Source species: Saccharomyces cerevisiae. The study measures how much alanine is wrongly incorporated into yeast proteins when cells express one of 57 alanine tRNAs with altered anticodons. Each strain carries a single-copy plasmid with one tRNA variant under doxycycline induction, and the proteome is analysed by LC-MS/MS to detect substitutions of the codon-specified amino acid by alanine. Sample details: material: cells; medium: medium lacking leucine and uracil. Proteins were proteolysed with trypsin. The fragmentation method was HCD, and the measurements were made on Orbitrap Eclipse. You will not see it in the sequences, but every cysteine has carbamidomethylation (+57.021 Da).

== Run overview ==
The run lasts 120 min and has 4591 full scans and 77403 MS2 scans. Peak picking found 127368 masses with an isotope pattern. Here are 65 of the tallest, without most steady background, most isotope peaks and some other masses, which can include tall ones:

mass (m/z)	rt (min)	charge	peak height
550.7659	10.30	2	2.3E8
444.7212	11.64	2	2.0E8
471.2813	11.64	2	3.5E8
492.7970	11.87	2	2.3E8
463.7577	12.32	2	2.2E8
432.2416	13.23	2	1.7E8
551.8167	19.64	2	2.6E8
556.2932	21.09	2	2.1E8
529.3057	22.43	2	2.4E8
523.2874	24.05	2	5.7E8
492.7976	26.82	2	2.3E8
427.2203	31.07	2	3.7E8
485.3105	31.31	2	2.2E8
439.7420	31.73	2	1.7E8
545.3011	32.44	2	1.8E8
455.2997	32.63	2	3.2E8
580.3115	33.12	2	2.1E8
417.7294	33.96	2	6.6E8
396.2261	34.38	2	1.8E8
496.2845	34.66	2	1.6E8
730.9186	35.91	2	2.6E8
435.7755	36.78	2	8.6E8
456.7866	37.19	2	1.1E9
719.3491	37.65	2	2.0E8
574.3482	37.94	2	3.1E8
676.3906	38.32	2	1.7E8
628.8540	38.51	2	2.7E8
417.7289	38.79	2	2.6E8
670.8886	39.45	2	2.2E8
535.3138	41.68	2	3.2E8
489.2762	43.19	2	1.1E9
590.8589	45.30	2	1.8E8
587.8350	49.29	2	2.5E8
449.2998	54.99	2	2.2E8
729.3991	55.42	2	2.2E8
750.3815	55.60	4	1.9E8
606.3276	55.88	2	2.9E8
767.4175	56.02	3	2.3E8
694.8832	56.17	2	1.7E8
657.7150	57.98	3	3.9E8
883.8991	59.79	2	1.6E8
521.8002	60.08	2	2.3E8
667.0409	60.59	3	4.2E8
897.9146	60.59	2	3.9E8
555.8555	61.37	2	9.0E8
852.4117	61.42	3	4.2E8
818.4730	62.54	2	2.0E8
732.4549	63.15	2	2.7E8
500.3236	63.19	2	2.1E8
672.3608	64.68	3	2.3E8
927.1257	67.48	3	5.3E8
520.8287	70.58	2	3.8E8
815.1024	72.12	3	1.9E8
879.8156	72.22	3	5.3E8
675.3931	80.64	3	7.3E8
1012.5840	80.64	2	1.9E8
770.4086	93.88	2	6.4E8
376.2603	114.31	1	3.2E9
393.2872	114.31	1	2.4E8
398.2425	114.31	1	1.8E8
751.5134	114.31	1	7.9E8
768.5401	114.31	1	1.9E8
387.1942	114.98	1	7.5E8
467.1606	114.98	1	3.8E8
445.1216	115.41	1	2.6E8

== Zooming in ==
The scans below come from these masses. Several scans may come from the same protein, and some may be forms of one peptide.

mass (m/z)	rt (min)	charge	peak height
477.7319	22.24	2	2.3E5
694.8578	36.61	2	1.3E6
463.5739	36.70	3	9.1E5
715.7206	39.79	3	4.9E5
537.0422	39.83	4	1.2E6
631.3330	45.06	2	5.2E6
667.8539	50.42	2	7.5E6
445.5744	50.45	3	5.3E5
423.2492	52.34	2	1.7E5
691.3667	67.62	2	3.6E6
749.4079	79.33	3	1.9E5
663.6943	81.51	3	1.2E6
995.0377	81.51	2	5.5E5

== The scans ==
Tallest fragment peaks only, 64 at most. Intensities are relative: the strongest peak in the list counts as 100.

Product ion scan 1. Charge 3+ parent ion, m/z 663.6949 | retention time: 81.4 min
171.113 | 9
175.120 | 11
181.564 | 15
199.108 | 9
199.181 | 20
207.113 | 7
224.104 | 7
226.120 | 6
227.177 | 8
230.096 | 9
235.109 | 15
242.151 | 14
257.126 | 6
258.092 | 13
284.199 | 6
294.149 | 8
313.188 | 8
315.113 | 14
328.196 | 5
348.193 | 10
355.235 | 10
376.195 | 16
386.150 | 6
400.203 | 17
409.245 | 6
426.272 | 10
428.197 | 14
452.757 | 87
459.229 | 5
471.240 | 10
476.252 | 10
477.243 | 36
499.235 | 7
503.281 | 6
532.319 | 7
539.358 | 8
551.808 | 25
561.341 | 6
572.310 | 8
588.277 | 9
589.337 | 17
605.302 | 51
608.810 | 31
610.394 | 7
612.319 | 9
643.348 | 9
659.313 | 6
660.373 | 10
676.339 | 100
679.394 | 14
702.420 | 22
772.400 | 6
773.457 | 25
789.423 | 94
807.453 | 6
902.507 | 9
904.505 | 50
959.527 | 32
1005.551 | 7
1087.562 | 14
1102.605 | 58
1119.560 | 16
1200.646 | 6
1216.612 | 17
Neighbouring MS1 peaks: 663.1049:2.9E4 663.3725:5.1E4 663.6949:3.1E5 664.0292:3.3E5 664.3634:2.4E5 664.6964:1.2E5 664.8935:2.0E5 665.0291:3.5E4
Match: YALQLLAPCGILAQTSNR (very high, 99%)
Labelled peaks: 175.120 -> y1 | 376.195 -> y3 | 477.243 -> y4 | 605.302 -> y5 | 676.339 -> y6 | 789.423 -> y7 | 902.507 -> y8 | 959.527 -> y9 | 1119.560 -> y10 | 1216.612 -> y11 | 608.810 -> y11++ | 235.109 -> b2 | 348.193 -> b3 | 476.252 -> b4 | 589.337 -> b5 | 702.420 -> b6 | 773.457 -> b7 | 1087.562 -> b10 | 1200.646 -> b11 | 588.277 -> y5-NH3 | 294.149 -> y5-H2O++ | 659.313 -> y6-NH3 | 772.400 -> y7-NH3 | 904.505 -> y17-H2O++ | 459.229 -> b4-NH3 | 572.310 -> b5-NH3 | 207.113 -> a2 | 561.341 -> a5 | 171.113 -> internal-GI | 199.181 -> internal-LL-CO | 227.177 -> internal-LL | 230.096 -> internal-PC-CO | 242.151 -> internal-LQ | 258.092 -> internal-PC | 284.199 -> internal-GIL | 313.188 -> internal-ALQ | 315.113 -> internal-PCG | 355.235 -> internal-LQL | 386.150 -> internal-APCG | 426.272 -> internal-ALQL | 428.197 -> internal-PCGI | 612.319 -> internal-PCGILA

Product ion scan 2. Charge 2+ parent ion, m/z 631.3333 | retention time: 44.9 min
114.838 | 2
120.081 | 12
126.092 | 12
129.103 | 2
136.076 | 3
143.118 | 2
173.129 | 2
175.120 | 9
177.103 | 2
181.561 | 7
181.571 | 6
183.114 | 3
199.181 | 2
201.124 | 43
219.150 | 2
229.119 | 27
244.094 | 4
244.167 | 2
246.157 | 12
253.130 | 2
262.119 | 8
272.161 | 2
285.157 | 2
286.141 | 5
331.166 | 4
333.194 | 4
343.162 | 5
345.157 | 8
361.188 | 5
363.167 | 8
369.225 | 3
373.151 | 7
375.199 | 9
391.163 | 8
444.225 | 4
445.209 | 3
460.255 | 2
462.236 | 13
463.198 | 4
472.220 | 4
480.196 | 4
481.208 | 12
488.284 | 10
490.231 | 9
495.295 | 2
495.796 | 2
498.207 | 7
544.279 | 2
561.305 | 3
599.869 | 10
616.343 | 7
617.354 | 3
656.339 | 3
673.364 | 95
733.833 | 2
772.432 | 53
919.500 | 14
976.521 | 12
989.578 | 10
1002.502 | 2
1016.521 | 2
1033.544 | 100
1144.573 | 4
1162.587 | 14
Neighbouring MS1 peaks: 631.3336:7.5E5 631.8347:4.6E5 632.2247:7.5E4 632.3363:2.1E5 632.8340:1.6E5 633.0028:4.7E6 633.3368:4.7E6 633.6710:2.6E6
Match: VEGGFVGQIEAR (very high, 99%)
Labelled peaks: 175.120 -> y1 | 246.157 -> y2 | 375.199 -> y3 | 488.284 -> y4 | 616.343 -> y5 | 673.364 -> y6 | 772.432 -> y7 | 919.500 -> y8 | 460.255 -> y8++ | 976.521 -> y9 | 1033.544 -> y10 | 1162.587 -> y11 | 229.119 -> b2 | 286.141 -> b3 | 343.162 -> b4 | 490.231 -> b5 | 656.339 -> y6-NH3 | 1144.573 -> y11-H2O | 472.220 -> b5-H2O | 201.124 -> a2 | 462.236 -> a5 | 244.094 -> internal-EGG | 262.119 -> internal-GGF | 285.157 -> internal-VGQ | 361.188 -> internal-GGFV | 391.163 -> internal-EGGF | 120.081 -> immonium F

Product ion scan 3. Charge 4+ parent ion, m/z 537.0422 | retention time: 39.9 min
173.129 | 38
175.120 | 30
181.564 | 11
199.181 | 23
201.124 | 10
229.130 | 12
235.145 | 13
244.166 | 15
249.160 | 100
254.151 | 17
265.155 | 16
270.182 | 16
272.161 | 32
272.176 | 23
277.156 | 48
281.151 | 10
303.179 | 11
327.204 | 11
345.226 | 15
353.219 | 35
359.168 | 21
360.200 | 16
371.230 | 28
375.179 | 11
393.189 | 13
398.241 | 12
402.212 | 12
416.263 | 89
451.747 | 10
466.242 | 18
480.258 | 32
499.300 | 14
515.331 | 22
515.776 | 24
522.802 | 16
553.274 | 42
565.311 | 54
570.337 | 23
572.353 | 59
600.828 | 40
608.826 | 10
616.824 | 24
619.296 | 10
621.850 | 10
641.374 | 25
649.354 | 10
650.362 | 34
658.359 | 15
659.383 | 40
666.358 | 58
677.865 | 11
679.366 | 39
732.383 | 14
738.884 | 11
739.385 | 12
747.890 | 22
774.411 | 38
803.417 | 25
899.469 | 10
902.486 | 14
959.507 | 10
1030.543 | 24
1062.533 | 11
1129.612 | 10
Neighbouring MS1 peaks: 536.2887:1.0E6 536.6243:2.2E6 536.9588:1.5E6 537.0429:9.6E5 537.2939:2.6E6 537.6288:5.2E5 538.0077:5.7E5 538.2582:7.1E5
Match: TAAHTHIK[+42.0106]GLGLDESGVAK[+42.0106]R (high, 90%)
Labelled peaks: 175.120 -> y1 | 345.226 -> y2 | 416.263 -> y3 | 515.331 -> y4 | 572.353 -> y5 | 659.383 -> y6 | 658.359 -> y18+++ | 619.296 -> b6 | 732.383 -> b7 | 902.486 -> b8 | 451.747 -> b8++ | 959.507 -> b9 | 480.258 -> b9++ | 1129.612 -> b11 | 565.311 -> b11++ | 621.850 -> b12++ | 679.366 -> b13++ | 641.374 -> y6-H2O | 398.241 -> internal-K[+42.0106]GLG

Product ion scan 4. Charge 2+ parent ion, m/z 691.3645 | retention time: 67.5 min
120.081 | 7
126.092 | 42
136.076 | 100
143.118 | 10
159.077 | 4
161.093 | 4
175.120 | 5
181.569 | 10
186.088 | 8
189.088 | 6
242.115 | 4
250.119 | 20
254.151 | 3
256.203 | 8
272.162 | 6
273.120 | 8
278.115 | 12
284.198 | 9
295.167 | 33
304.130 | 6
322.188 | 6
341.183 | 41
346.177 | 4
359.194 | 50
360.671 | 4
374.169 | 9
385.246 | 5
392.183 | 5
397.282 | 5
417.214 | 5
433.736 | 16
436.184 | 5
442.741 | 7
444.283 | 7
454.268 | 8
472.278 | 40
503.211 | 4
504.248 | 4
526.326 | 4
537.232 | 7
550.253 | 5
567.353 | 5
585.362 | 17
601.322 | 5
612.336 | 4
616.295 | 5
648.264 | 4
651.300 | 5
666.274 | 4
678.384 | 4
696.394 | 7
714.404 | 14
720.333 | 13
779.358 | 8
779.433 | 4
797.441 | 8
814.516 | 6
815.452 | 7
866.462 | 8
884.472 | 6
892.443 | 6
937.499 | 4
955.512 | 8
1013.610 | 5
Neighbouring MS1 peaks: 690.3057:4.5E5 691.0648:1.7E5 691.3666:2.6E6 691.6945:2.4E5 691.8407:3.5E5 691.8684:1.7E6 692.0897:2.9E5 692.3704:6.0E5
Match: STK[+42.0106]ILETSANYL (very high, 98%)
Labelled peaks: 295.167 -> y2 | 189.088 -> b2 | 359.194 -> b3 | 472.278 -> b4 | 585.362 -> b5 | 714.404 -> b6 | 815.452 -> b7 | 392.183 -> y3-NH3 | 550.253 -> y5-NH3 | 651.300 -> y6-NH3 | 779.358 -> y7-H2O | 892.443 -> y8-H2O | 341.183 -> b3-H2O | 454.268 -> b4-H2O | 567.353 -> b5-H2O | 696.394 -> b6-H2O | 797.441 -> b7-H2O | 884.472 -> b8-H2O | 442.741 -> b8-H2O++ | 955.512 -> b9-H2O | 161.093 -> a2 | 444.283 -> a4 | 159.077 -> internal-SA | 186.088 -> internal-AN | 250.119 -> internal-NY-CO | 254.151 -> internal-TK[+42.0106]-H2O | 256.203 -> internal-K[+42.0106]I-CO | 272.162 -> internal-TK[+42.0106] | 273.120 -> internal-SAN | 278.115 -> internal-NY | 284.198 -> internal-K[+42.0106]I | 374.169 -> internal-TSAN | 385.246 -> internal-TK[+42.0106]I | 397.282 -> internal-K[+42.0106]IL | 436.184 -> internal-SANY | 526.326 -> internal-K[+42.0106]ILE | 126.092 -> immonium K(ac)-NH3 | 136.076 -> immonium Y | 143.118 -> immonium K(ac)

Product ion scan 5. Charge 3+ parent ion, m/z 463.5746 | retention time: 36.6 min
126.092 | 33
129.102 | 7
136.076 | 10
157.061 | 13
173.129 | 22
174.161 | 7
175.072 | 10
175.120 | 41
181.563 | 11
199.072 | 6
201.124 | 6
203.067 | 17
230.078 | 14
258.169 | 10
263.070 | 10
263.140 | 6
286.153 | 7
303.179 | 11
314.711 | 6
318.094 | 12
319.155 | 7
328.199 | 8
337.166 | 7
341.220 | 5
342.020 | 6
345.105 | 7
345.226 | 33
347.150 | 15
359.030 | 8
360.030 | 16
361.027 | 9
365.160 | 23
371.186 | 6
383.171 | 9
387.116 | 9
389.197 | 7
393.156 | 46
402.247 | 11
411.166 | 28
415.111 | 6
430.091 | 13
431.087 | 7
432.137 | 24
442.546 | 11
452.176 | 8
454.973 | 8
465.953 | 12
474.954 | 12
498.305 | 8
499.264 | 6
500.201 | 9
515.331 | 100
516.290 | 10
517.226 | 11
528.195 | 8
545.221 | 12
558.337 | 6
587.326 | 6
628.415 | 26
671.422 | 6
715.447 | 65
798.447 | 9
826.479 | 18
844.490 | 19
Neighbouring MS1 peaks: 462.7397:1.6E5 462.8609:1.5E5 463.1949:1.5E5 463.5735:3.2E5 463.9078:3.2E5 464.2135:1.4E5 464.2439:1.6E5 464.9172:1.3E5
Match: SDDNIESIK[+42.0106]K[+42.0106]R (high, 90%)
Labelled peaks: 175.120 -> y1 | 345.226 -> y2 | 515.331 -> y3 | 258.169 -> y3++ | 628.415 -> y4 | 314.711 -> y4++ | 715.447 -> y5 | 844.490 -> y6 | 203.067 -> b2 | 318.094 -> b3 | 432.137 -> b4 | 545.221 -> b5 | 328.199 -> y2-NH3 | 498.305 -> y3-NH3 | 826.479 -> y6-H2O | 415.111 -> b4-NH3 | 528.195 -> b5-NH3 | 175.072 -> a2 | 517.226 -> a5 | 173.129 -> internal-SI-CO | 201.124 -> internal-SI | 230.078 -> internal-DN | 341.220 -> internal-K[+42.0106]K[+42.0106] | 345.105 -> internal-DDN | 126.092 -> immonium K(ac)-NH3

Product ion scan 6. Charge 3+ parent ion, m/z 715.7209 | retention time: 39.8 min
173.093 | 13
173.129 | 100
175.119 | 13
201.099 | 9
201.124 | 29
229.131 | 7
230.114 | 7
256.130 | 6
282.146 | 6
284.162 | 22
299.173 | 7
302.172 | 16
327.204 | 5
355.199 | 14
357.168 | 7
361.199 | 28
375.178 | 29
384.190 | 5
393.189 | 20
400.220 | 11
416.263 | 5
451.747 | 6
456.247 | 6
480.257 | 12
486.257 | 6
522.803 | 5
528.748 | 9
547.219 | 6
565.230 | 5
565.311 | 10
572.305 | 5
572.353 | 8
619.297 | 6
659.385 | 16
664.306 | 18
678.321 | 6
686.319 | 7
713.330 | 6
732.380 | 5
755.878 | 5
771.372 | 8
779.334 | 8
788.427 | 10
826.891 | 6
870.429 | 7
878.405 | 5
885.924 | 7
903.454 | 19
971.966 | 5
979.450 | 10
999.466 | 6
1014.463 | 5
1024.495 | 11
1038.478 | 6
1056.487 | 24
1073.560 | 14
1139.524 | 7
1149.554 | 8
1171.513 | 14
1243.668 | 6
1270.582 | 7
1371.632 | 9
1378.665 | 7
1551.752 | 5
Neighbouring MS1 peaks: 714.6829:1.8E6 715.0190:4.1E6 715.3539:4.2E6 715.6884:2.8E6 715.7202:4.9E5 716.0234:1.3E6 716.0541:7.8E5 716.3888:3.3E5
Same neutral mass as scan 3, at another charge and at about the same time. Shared peaks include that scan's b7, b8++, b9++, b11++, y1, y3, y5 and y6.
Match: TAAHTHIK[+42.0106]GLGLDESGVAK[+42.0106]R (high, 90%)
Labelled peaks: 175.119 -> y1 | 416.263 -> y3 | 572.353 -> y5 | 659.385 -> y6 | 788.427 -> y7 | 903.454 -> y8 | 1073.560 -> y10 | 1243.668 -> y12 | 173.093 -> b2 | 619.297 -> b6 | 732.380 -> b7 | 451.747 -> b8++ | 480.257 -> b9++ | 565.311 -> b11++

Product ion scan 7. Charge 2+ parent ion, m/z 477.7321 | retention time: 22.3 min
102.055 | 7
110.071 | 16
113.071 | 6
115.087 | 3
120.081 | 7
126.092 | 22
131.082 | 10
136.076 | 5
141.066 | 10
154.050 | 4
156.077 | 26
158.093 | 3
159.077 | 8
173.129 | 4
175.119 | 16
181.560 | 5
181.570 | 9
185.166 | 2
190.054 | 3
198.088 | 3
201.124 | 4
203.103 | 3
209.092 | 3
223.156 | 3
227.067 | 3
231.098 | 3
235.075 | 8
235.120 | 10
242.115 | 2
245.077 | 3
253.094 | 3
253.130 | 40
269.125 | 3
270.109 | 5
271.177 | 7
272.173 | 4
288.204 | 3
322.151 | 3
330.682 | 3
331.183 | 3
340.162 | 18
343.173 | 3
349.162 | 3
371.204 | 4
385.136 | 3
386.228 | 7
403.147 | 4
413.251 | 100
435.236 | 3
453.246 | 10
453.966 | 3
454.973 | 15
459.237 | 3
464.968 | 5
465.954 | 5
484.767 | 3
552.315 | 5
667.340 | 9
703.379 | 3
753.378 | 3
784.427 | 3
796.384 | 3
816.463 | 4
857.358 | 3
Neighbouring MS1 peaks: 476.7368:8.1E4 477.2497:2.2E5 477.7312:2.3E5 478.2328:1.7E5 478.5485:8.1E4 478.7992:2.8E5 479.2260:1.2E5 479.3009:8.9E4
Match: GTEDVISPH (very high, 99%)
Labelled peaks: 156.077 -> y1 | 253.130 -> y2 | 340.162 -> y3 | 453.246 -> y4 | 552.315 -> y5 | 667.340 -> y6 | 796.384 -> y7 | 159.077 -> b2 | 403.147 -> b4 | 235.120 -> y2-H2O | 322.151 -> y3-H2O | 435.236 -> y4-H2O | 141.066 -> b2-H2O | 270.109 -> b3-H2O | 385.136 -> b4-H2O | 131.082 -> a2 | 102.055 -> immonium E | 110.071 -> immonium H

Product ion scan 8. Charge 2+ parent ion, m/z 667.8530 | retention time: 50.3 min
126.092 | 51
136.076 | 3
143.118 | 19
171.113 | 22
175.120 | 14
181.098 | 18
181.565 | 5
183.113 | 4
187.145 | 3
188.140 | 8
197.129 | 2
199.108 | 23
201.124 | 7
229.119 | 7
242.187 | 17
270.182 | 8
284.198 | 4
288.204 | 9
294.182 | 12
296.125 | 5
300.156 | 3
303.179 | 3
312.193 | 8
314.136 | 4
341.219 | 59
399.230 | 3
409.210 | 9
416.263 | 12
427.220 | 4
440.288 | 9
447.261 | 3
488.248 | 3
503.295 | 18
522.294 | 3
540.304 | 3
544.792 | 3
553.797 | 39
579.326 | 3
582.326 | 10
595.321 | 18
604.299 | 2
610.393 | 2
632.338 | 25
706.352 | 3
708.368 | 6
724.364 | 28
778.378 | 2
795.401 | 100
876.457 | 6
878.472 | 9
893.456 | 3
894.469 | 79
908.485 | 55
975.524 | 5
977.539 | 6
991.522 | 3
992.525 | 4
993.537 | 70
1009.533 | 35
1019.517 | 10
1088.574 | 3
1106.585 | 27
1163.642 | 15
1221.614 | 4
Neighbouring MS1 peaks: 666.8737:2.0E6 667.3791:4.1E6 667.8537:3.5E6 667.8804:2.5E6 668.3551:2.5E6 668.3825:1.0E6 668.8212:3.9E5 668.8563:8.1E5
Match: LDPTIYESIQR (very high, 99%)
Labelled peaks: 175.120 -> y1 | 303.179 -> y2 | 416.263 -> y3 | 503.295 -> y4 | 632.338 -> y5 | 795.401 -> y6 | 908.485 -> y7 | 1009.533 -> y8 | 1106.585 -> y9 | 553.797 -> y9++ | 1221.614 -> y10 | 229.119 -> b2 | 427.220 -> b4 | 540.304 -> b5 | 778.378 -> y6-NH3 | 991.522 -> y8-H2O | 1088.574 -> y9-H2O | 544.792 -> y9-H2O++ | 409.210 -> b4-H2O | 522.294 -> b5-H2O | 201.124 -> a2 | 171.113 -> internal-PT-CO | 181.098 -> internal-PT-H2O | 199.108 -> internal-PT | 294.182 -> internal-PTI-H2O | 296.125 -> internal-DPT-H2O | 312.193 -> internal-PTI | 314.136 -> internal-DPT | 604.299 -> internal-PTIYE | 136.076 -> immonium Y

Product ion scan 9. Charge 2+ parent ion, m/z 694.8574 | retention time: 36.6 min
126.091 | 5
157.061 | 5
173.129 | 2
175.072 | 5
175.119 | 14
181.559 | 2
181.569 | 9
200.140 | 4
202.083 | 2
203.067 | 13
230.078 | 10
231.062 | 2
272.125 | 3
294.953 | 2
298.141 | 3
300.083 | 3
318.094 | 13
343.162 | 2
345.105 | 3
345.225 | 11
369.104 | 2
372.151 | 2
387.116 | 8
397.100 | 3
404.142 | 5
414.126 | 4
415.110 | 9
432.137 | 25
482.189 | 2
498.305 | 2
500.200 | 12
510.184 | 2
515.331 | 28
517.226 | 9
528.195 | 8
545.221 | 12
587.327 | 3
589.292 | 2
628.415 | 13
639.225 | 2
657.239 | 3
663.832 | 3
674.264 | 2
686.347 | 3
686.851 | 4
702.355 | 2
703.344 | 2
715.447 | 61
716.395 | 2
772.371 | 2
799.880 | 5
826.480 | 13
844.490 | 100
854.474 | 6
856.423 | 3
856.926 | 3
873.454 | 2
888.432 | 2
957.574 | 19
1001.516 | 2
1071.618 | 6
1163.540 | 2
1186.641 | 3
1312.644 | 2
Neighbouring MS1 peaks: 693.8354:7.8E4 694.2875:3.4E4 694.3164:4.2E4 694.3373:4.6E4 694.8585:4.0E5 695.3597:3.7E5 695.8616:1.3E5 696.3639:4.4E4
Same neutral mass as scan 5, at another charge and at about the same time. Shared peaks include that scan's b4, b5, y1, y2, y3, y4, y5 and y6.
Match: SDDNIESIK[+42.0106]K[+42.0106]R (high, 90%)
Labelled peaks: 175.119 -> y1 | 345.225 -> y2 | 515.331 -> y3 | 628.415 -> y4 | 715.447 -> y5 | 844.490 -> y6 | 957.574 -> y7 | 1071.618 -> y8 | 1186.641 -> y9 | 203.067 -> b2 | 318.094 -> b3 | 432.137 -> b4 | 545.221 -> b5 | 674.264 -> b6 | 498.305 -> y3-NH3 | 826.480 -> y6-H2O | 300.083 -> b3-H2O | 414.126 -> b4-H2O | 415.110 -> b4-NH3 | 528.195 -> b5-NH3 | 657.239 -> b6-NH3 | 175.072 -> a2 | 404.142 -> a4 | 517.226 -> a5 | 686.347 -> p-NH3++ | 202.083 -> internal-DN-CO | 230.078 -> internal-DN | 231.062 -> internal-DD | 343.162 -> internal-DNI | 345.105 -> internal-DDN | 126.091 -> immonium K(ac)-NH3 | 686.851 -> p-NH3++ iso1

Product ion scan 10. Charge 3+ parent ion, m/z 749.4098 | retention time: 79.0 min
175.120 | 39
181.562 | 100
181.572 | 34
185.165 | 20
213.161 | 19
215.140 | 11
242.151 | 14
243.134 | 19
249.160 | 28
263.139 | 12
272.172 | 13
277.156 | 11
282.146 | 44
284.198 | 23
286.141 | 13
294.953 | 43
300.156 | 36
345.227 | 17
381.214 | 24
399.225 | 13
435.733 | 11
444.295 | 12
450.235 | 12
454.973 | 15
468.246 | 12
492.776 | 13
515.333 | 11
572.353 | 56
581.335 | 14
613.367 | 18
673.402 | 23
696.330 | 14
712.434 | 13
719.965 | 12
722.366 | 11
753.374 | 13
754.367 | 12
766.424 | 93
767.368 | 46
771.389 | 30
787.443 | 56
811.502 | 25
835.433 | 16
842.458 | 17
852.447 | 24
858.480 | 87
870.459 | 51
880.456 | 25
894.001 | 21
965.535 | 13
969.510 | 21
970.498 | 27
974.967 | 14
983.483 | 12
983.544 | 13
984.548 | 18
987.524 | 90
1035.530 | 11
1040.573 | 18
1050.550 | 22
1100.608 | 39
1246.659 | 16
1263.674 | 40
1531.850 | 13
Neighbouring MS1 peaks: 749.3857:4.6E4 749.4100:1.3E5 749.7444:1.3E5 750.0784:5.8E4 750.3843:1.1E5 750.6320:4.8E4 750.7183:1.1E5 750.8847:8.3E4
Match: EK[+42.0106]VSIGDVIYIEANTGAVK[+42.0106]R (high, 90%)
Labelled peaks: 175.120 -> y1 | 345.227 -> y2 | 444.295 -> y3 | 515.333 -> y4 | 572.353 -> y5 | 673.402 -> y6 | 787.443 -> y7 | 858.480 -> y8 | 987.524 -> y9 | 1100.608 -> y10 | 1263.674 -> y11 | 300.156 -> b2 | 399.225 -> b3 | 771.389 -> b7 | 870.459 -> b8 | 435.733 -> b8++ | 983.544 -> b9 | 969.510 -> y9-H2O | 970.498 -> y9-NH3 | 282.146 -> b2-H2O | 381.214 -> b3-H2O | 468.246 -> b4-H2O | 581.335 -> b5-H2O | 753.374 -> b7-H2O | 754.367 -> b7-NH3 | 852.447 -> b8-H2O | 965.535 -> b9-H2O | 185.165 -> internal-VI-CO | 213.161 -> internal-VI | 215.140 -> internal-IE-CO | 243.134 -> internal-IE | 249.160 -> internal-IY-CO | 277.156 -> internal-IY | 286.141 -> internal-IGD

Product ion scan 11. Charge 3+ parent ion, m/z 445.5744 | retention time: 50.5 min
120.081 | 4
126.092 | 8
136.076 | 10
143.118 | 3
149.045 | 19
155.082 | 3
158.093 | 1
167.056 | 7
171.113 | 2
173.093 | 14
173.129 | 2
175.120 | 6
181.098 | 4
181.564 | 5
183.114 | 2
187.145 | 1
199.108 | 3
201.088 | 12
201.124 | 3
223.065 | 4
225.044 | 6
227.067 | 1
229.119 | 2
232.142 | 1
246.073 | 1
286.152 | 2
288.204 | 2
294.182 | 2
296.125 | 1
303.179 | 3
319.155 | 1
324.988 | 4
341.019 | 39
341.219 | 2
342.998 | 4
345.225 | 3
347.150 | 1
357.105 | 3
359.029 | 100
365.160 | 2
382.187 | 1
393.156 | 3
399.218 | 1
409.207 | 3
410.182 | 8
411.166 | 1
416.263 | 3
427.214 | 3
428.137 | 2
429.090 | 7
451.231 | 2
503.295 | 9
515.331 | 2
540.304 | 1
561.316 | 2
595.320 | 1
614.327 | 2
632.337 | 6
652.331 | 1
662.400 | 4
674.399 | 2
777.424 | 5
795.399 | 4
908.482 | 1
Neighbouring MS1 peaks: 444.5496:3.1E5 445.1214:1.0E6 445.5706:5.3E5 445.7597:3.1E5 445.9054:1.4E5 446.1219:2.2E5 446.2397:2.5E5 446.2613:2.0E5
Same neutral mass as scan 8, at another charge and at about the same time. Recurring here: scan 8's b5, y1, y2, y3, y4, y5, y6 and y7.
Match: LDPTIYESIQR (high, 90%)
Labelled peaks: 175.120 -> y1 | 303.179 -> y2 | 416.263 -> y3 | 503.295 -> y4 | 632.337 -> y5 | 795.399 -> y6 | 908.482 -> y7 | 229.119 -> b2 | 540.304 -> b5 | 158.093 -> y1-NH3 | 286.152 -> y2-NH3 | 614.327 -> y5-H2O | 409.207 -> b4-H2O | 201.124 -> a2 | 136.076 -> immonium Y

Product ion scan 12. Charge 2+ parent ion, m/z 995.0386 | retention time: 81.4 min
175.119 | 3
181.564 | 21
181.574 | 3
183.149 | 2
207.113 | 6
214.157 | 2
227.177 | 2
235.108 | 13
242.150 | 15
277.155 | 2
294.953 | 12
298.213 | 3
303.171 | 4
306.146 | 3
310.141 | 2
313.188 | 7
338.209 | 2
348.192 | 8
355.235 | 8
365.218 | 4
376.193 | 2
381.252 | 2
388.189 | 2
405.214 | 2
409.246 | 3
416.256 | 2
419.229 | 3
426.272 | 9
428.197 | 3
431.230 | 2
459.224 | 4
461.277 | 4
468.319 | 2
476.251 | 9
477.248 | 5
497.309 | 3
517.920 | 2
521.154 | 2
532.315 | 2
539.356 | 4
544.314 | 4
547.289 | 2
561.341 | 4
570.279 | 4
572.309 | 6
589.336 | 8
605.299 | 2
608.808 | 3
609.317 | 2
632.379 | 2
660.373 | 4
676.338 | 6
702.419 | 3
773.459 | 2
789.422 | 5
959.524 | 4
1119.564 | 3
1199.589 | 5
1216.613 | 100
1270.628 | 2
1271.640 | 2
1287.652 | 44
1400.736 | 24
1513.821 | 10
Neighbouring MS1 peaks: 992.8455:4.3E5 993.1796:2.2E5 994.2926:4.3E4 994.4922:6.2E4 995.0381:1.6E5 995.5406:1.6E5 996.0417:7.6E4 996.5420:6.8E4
The same neutral mass as scan 1, in a different charge state and at about the same time. The peaks in common include scan 1's y3, y5, y6, y7, y9, y10, y11 and y11++.
Match: YALQLLAPCGILAQTSNR (very high, 99%)
Labelled peaks: 175.119 -> y1 | 376.193 -> y3 | 605.299 -> y5 | 676.338 -> y6 | 789.422 -> y7 | 959.524 -> y9 | 1119.564 -> y10 | 1216.613 -> y11 | 608.808 -> y11++ | 1287.652 -> y12 | 1400.736 -> y13 | 1513.821 -> y14 | 235.108 -> b2 | 348.192 -> b3 | 476.251 -> b4 | 589.336 -> b5 | 702.419 -> b6 | 773.459 -> b7 | 1199.589 -> y11-NH3 | 1270.628 -> y12-NH3 | 459.224 -> b4-NH3 | 572.309 -> b5-NH3 | 207.113 -> a2 | 561.341 -> a5 | 214.157 -> internal-LQ-CO | 227.177 -> internal-LL | 242.150 -> internal-LQ | 298.213 -> internal-LLA | 313.188 -> internal-ALQ | 355.235 -> internal-LQL | 426.272 -> internal-ALQL | 428.197 -> internal-PCGI | 468.319 -> internal-LQLL | 1271.640 -> y12-NH3 iso1

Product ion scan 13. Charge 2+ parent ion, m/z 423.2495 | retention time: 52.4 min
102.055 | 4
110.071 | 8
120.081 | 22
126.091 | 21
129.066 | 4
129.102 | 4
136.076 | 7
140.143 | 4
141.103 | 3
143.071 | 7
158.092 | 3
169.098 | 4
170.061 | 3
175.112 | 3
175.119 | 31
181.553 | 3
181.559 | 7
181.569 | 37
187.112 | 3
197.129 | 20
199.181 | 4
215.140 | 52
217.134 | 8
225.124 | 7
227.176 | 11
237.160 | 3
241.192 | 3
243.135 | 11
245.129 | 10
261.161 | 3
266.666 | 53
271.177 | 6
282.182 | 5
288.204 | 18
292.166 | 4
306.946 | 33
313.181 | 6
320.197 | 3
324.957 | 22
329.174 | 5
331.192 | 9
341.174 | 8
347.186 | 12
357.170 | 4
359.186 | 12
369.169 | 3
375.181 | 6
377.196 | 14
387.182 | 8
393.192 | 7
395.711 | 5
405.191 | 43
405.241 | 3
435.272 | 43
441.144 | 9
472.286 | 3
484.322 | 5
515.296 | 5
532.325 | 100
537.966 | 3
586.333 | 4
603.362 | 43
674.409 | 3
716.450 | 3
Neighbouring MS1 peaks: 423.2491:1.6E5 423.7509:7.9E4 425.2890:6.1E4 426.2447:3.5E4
Match: ELAPFIR (very high, 99%)
Labelled peaks: 175.119 -> y1 | 288.204 -> y2 | 435.272 -> y3 | 532.325 -> y4 | 266.666 -> y4++ | 603.362 -> y5 | 716.450 -> y6 | 243.135 -> b2 | 158.092 -> y1-NH3 | 271.177 -> y2-NH3 | 515.296 -> y4-NH3 | 586.333 -> y5-NH3 | 225.124 -> b2-H2O | 102.055 -> a1 | 215.140 -> a2 | 141.103 -> internal-AP-CO | 169.098 -> internal-AP | 217.134 -> internal-PF-CO | 245.129 -> internal-PF | 261.161 -> internal-FI | 282.182 -> internal-LAP | 120.081 -> immonium F

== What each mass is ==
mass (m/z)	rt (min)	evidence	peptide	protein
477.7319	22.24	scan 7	GTEDVISPH	RVB1
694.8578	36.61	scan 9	SDDNIESIK[+42.0106]K[+42.0106]R	URA6
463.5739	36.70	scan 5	SDDNIESIK[+42.0106]K[+42.0106]R	URA6
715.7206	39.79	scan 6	TAAHTHIK[+42.0106]GLGLDESGVAK[+42.0106]R	RVB1
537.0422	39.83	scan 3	TAAHTHIK[+42.0106]GLGLDESGVAK[+42.0106]R	RVB1
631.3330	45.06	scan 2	VEGGFVGQIEAR	RVB1
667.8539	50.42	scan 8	LDPTIYESIQR	RVB1
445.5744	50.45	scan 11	LDPTIYESIQR	RVB1
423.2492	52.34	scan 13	ELAPFIR	PSY4
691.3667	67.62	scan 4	STK[+42.0106]ILETSANYL	RVB1
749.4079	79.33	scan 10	EK[+42.0106]VSIGDVIYIEANTGAVK[+42.0106]R	RVB1
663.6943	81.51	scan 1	YALQLLAPCGILAQTSNR	RVB1
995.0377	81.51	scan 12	YALQLLAPCGILAQTSNR	RVB1

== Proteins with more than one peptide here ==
- Scans 1, 2, 3, 4, 6, 7, 8, 10, 11 and 12: 7 peptides of RuvB-like protein 1 (RVB1, Q03940). These scans cover residues 24-55, 181-211, 349-357, 414-431 and 452-463 of its 463 residues.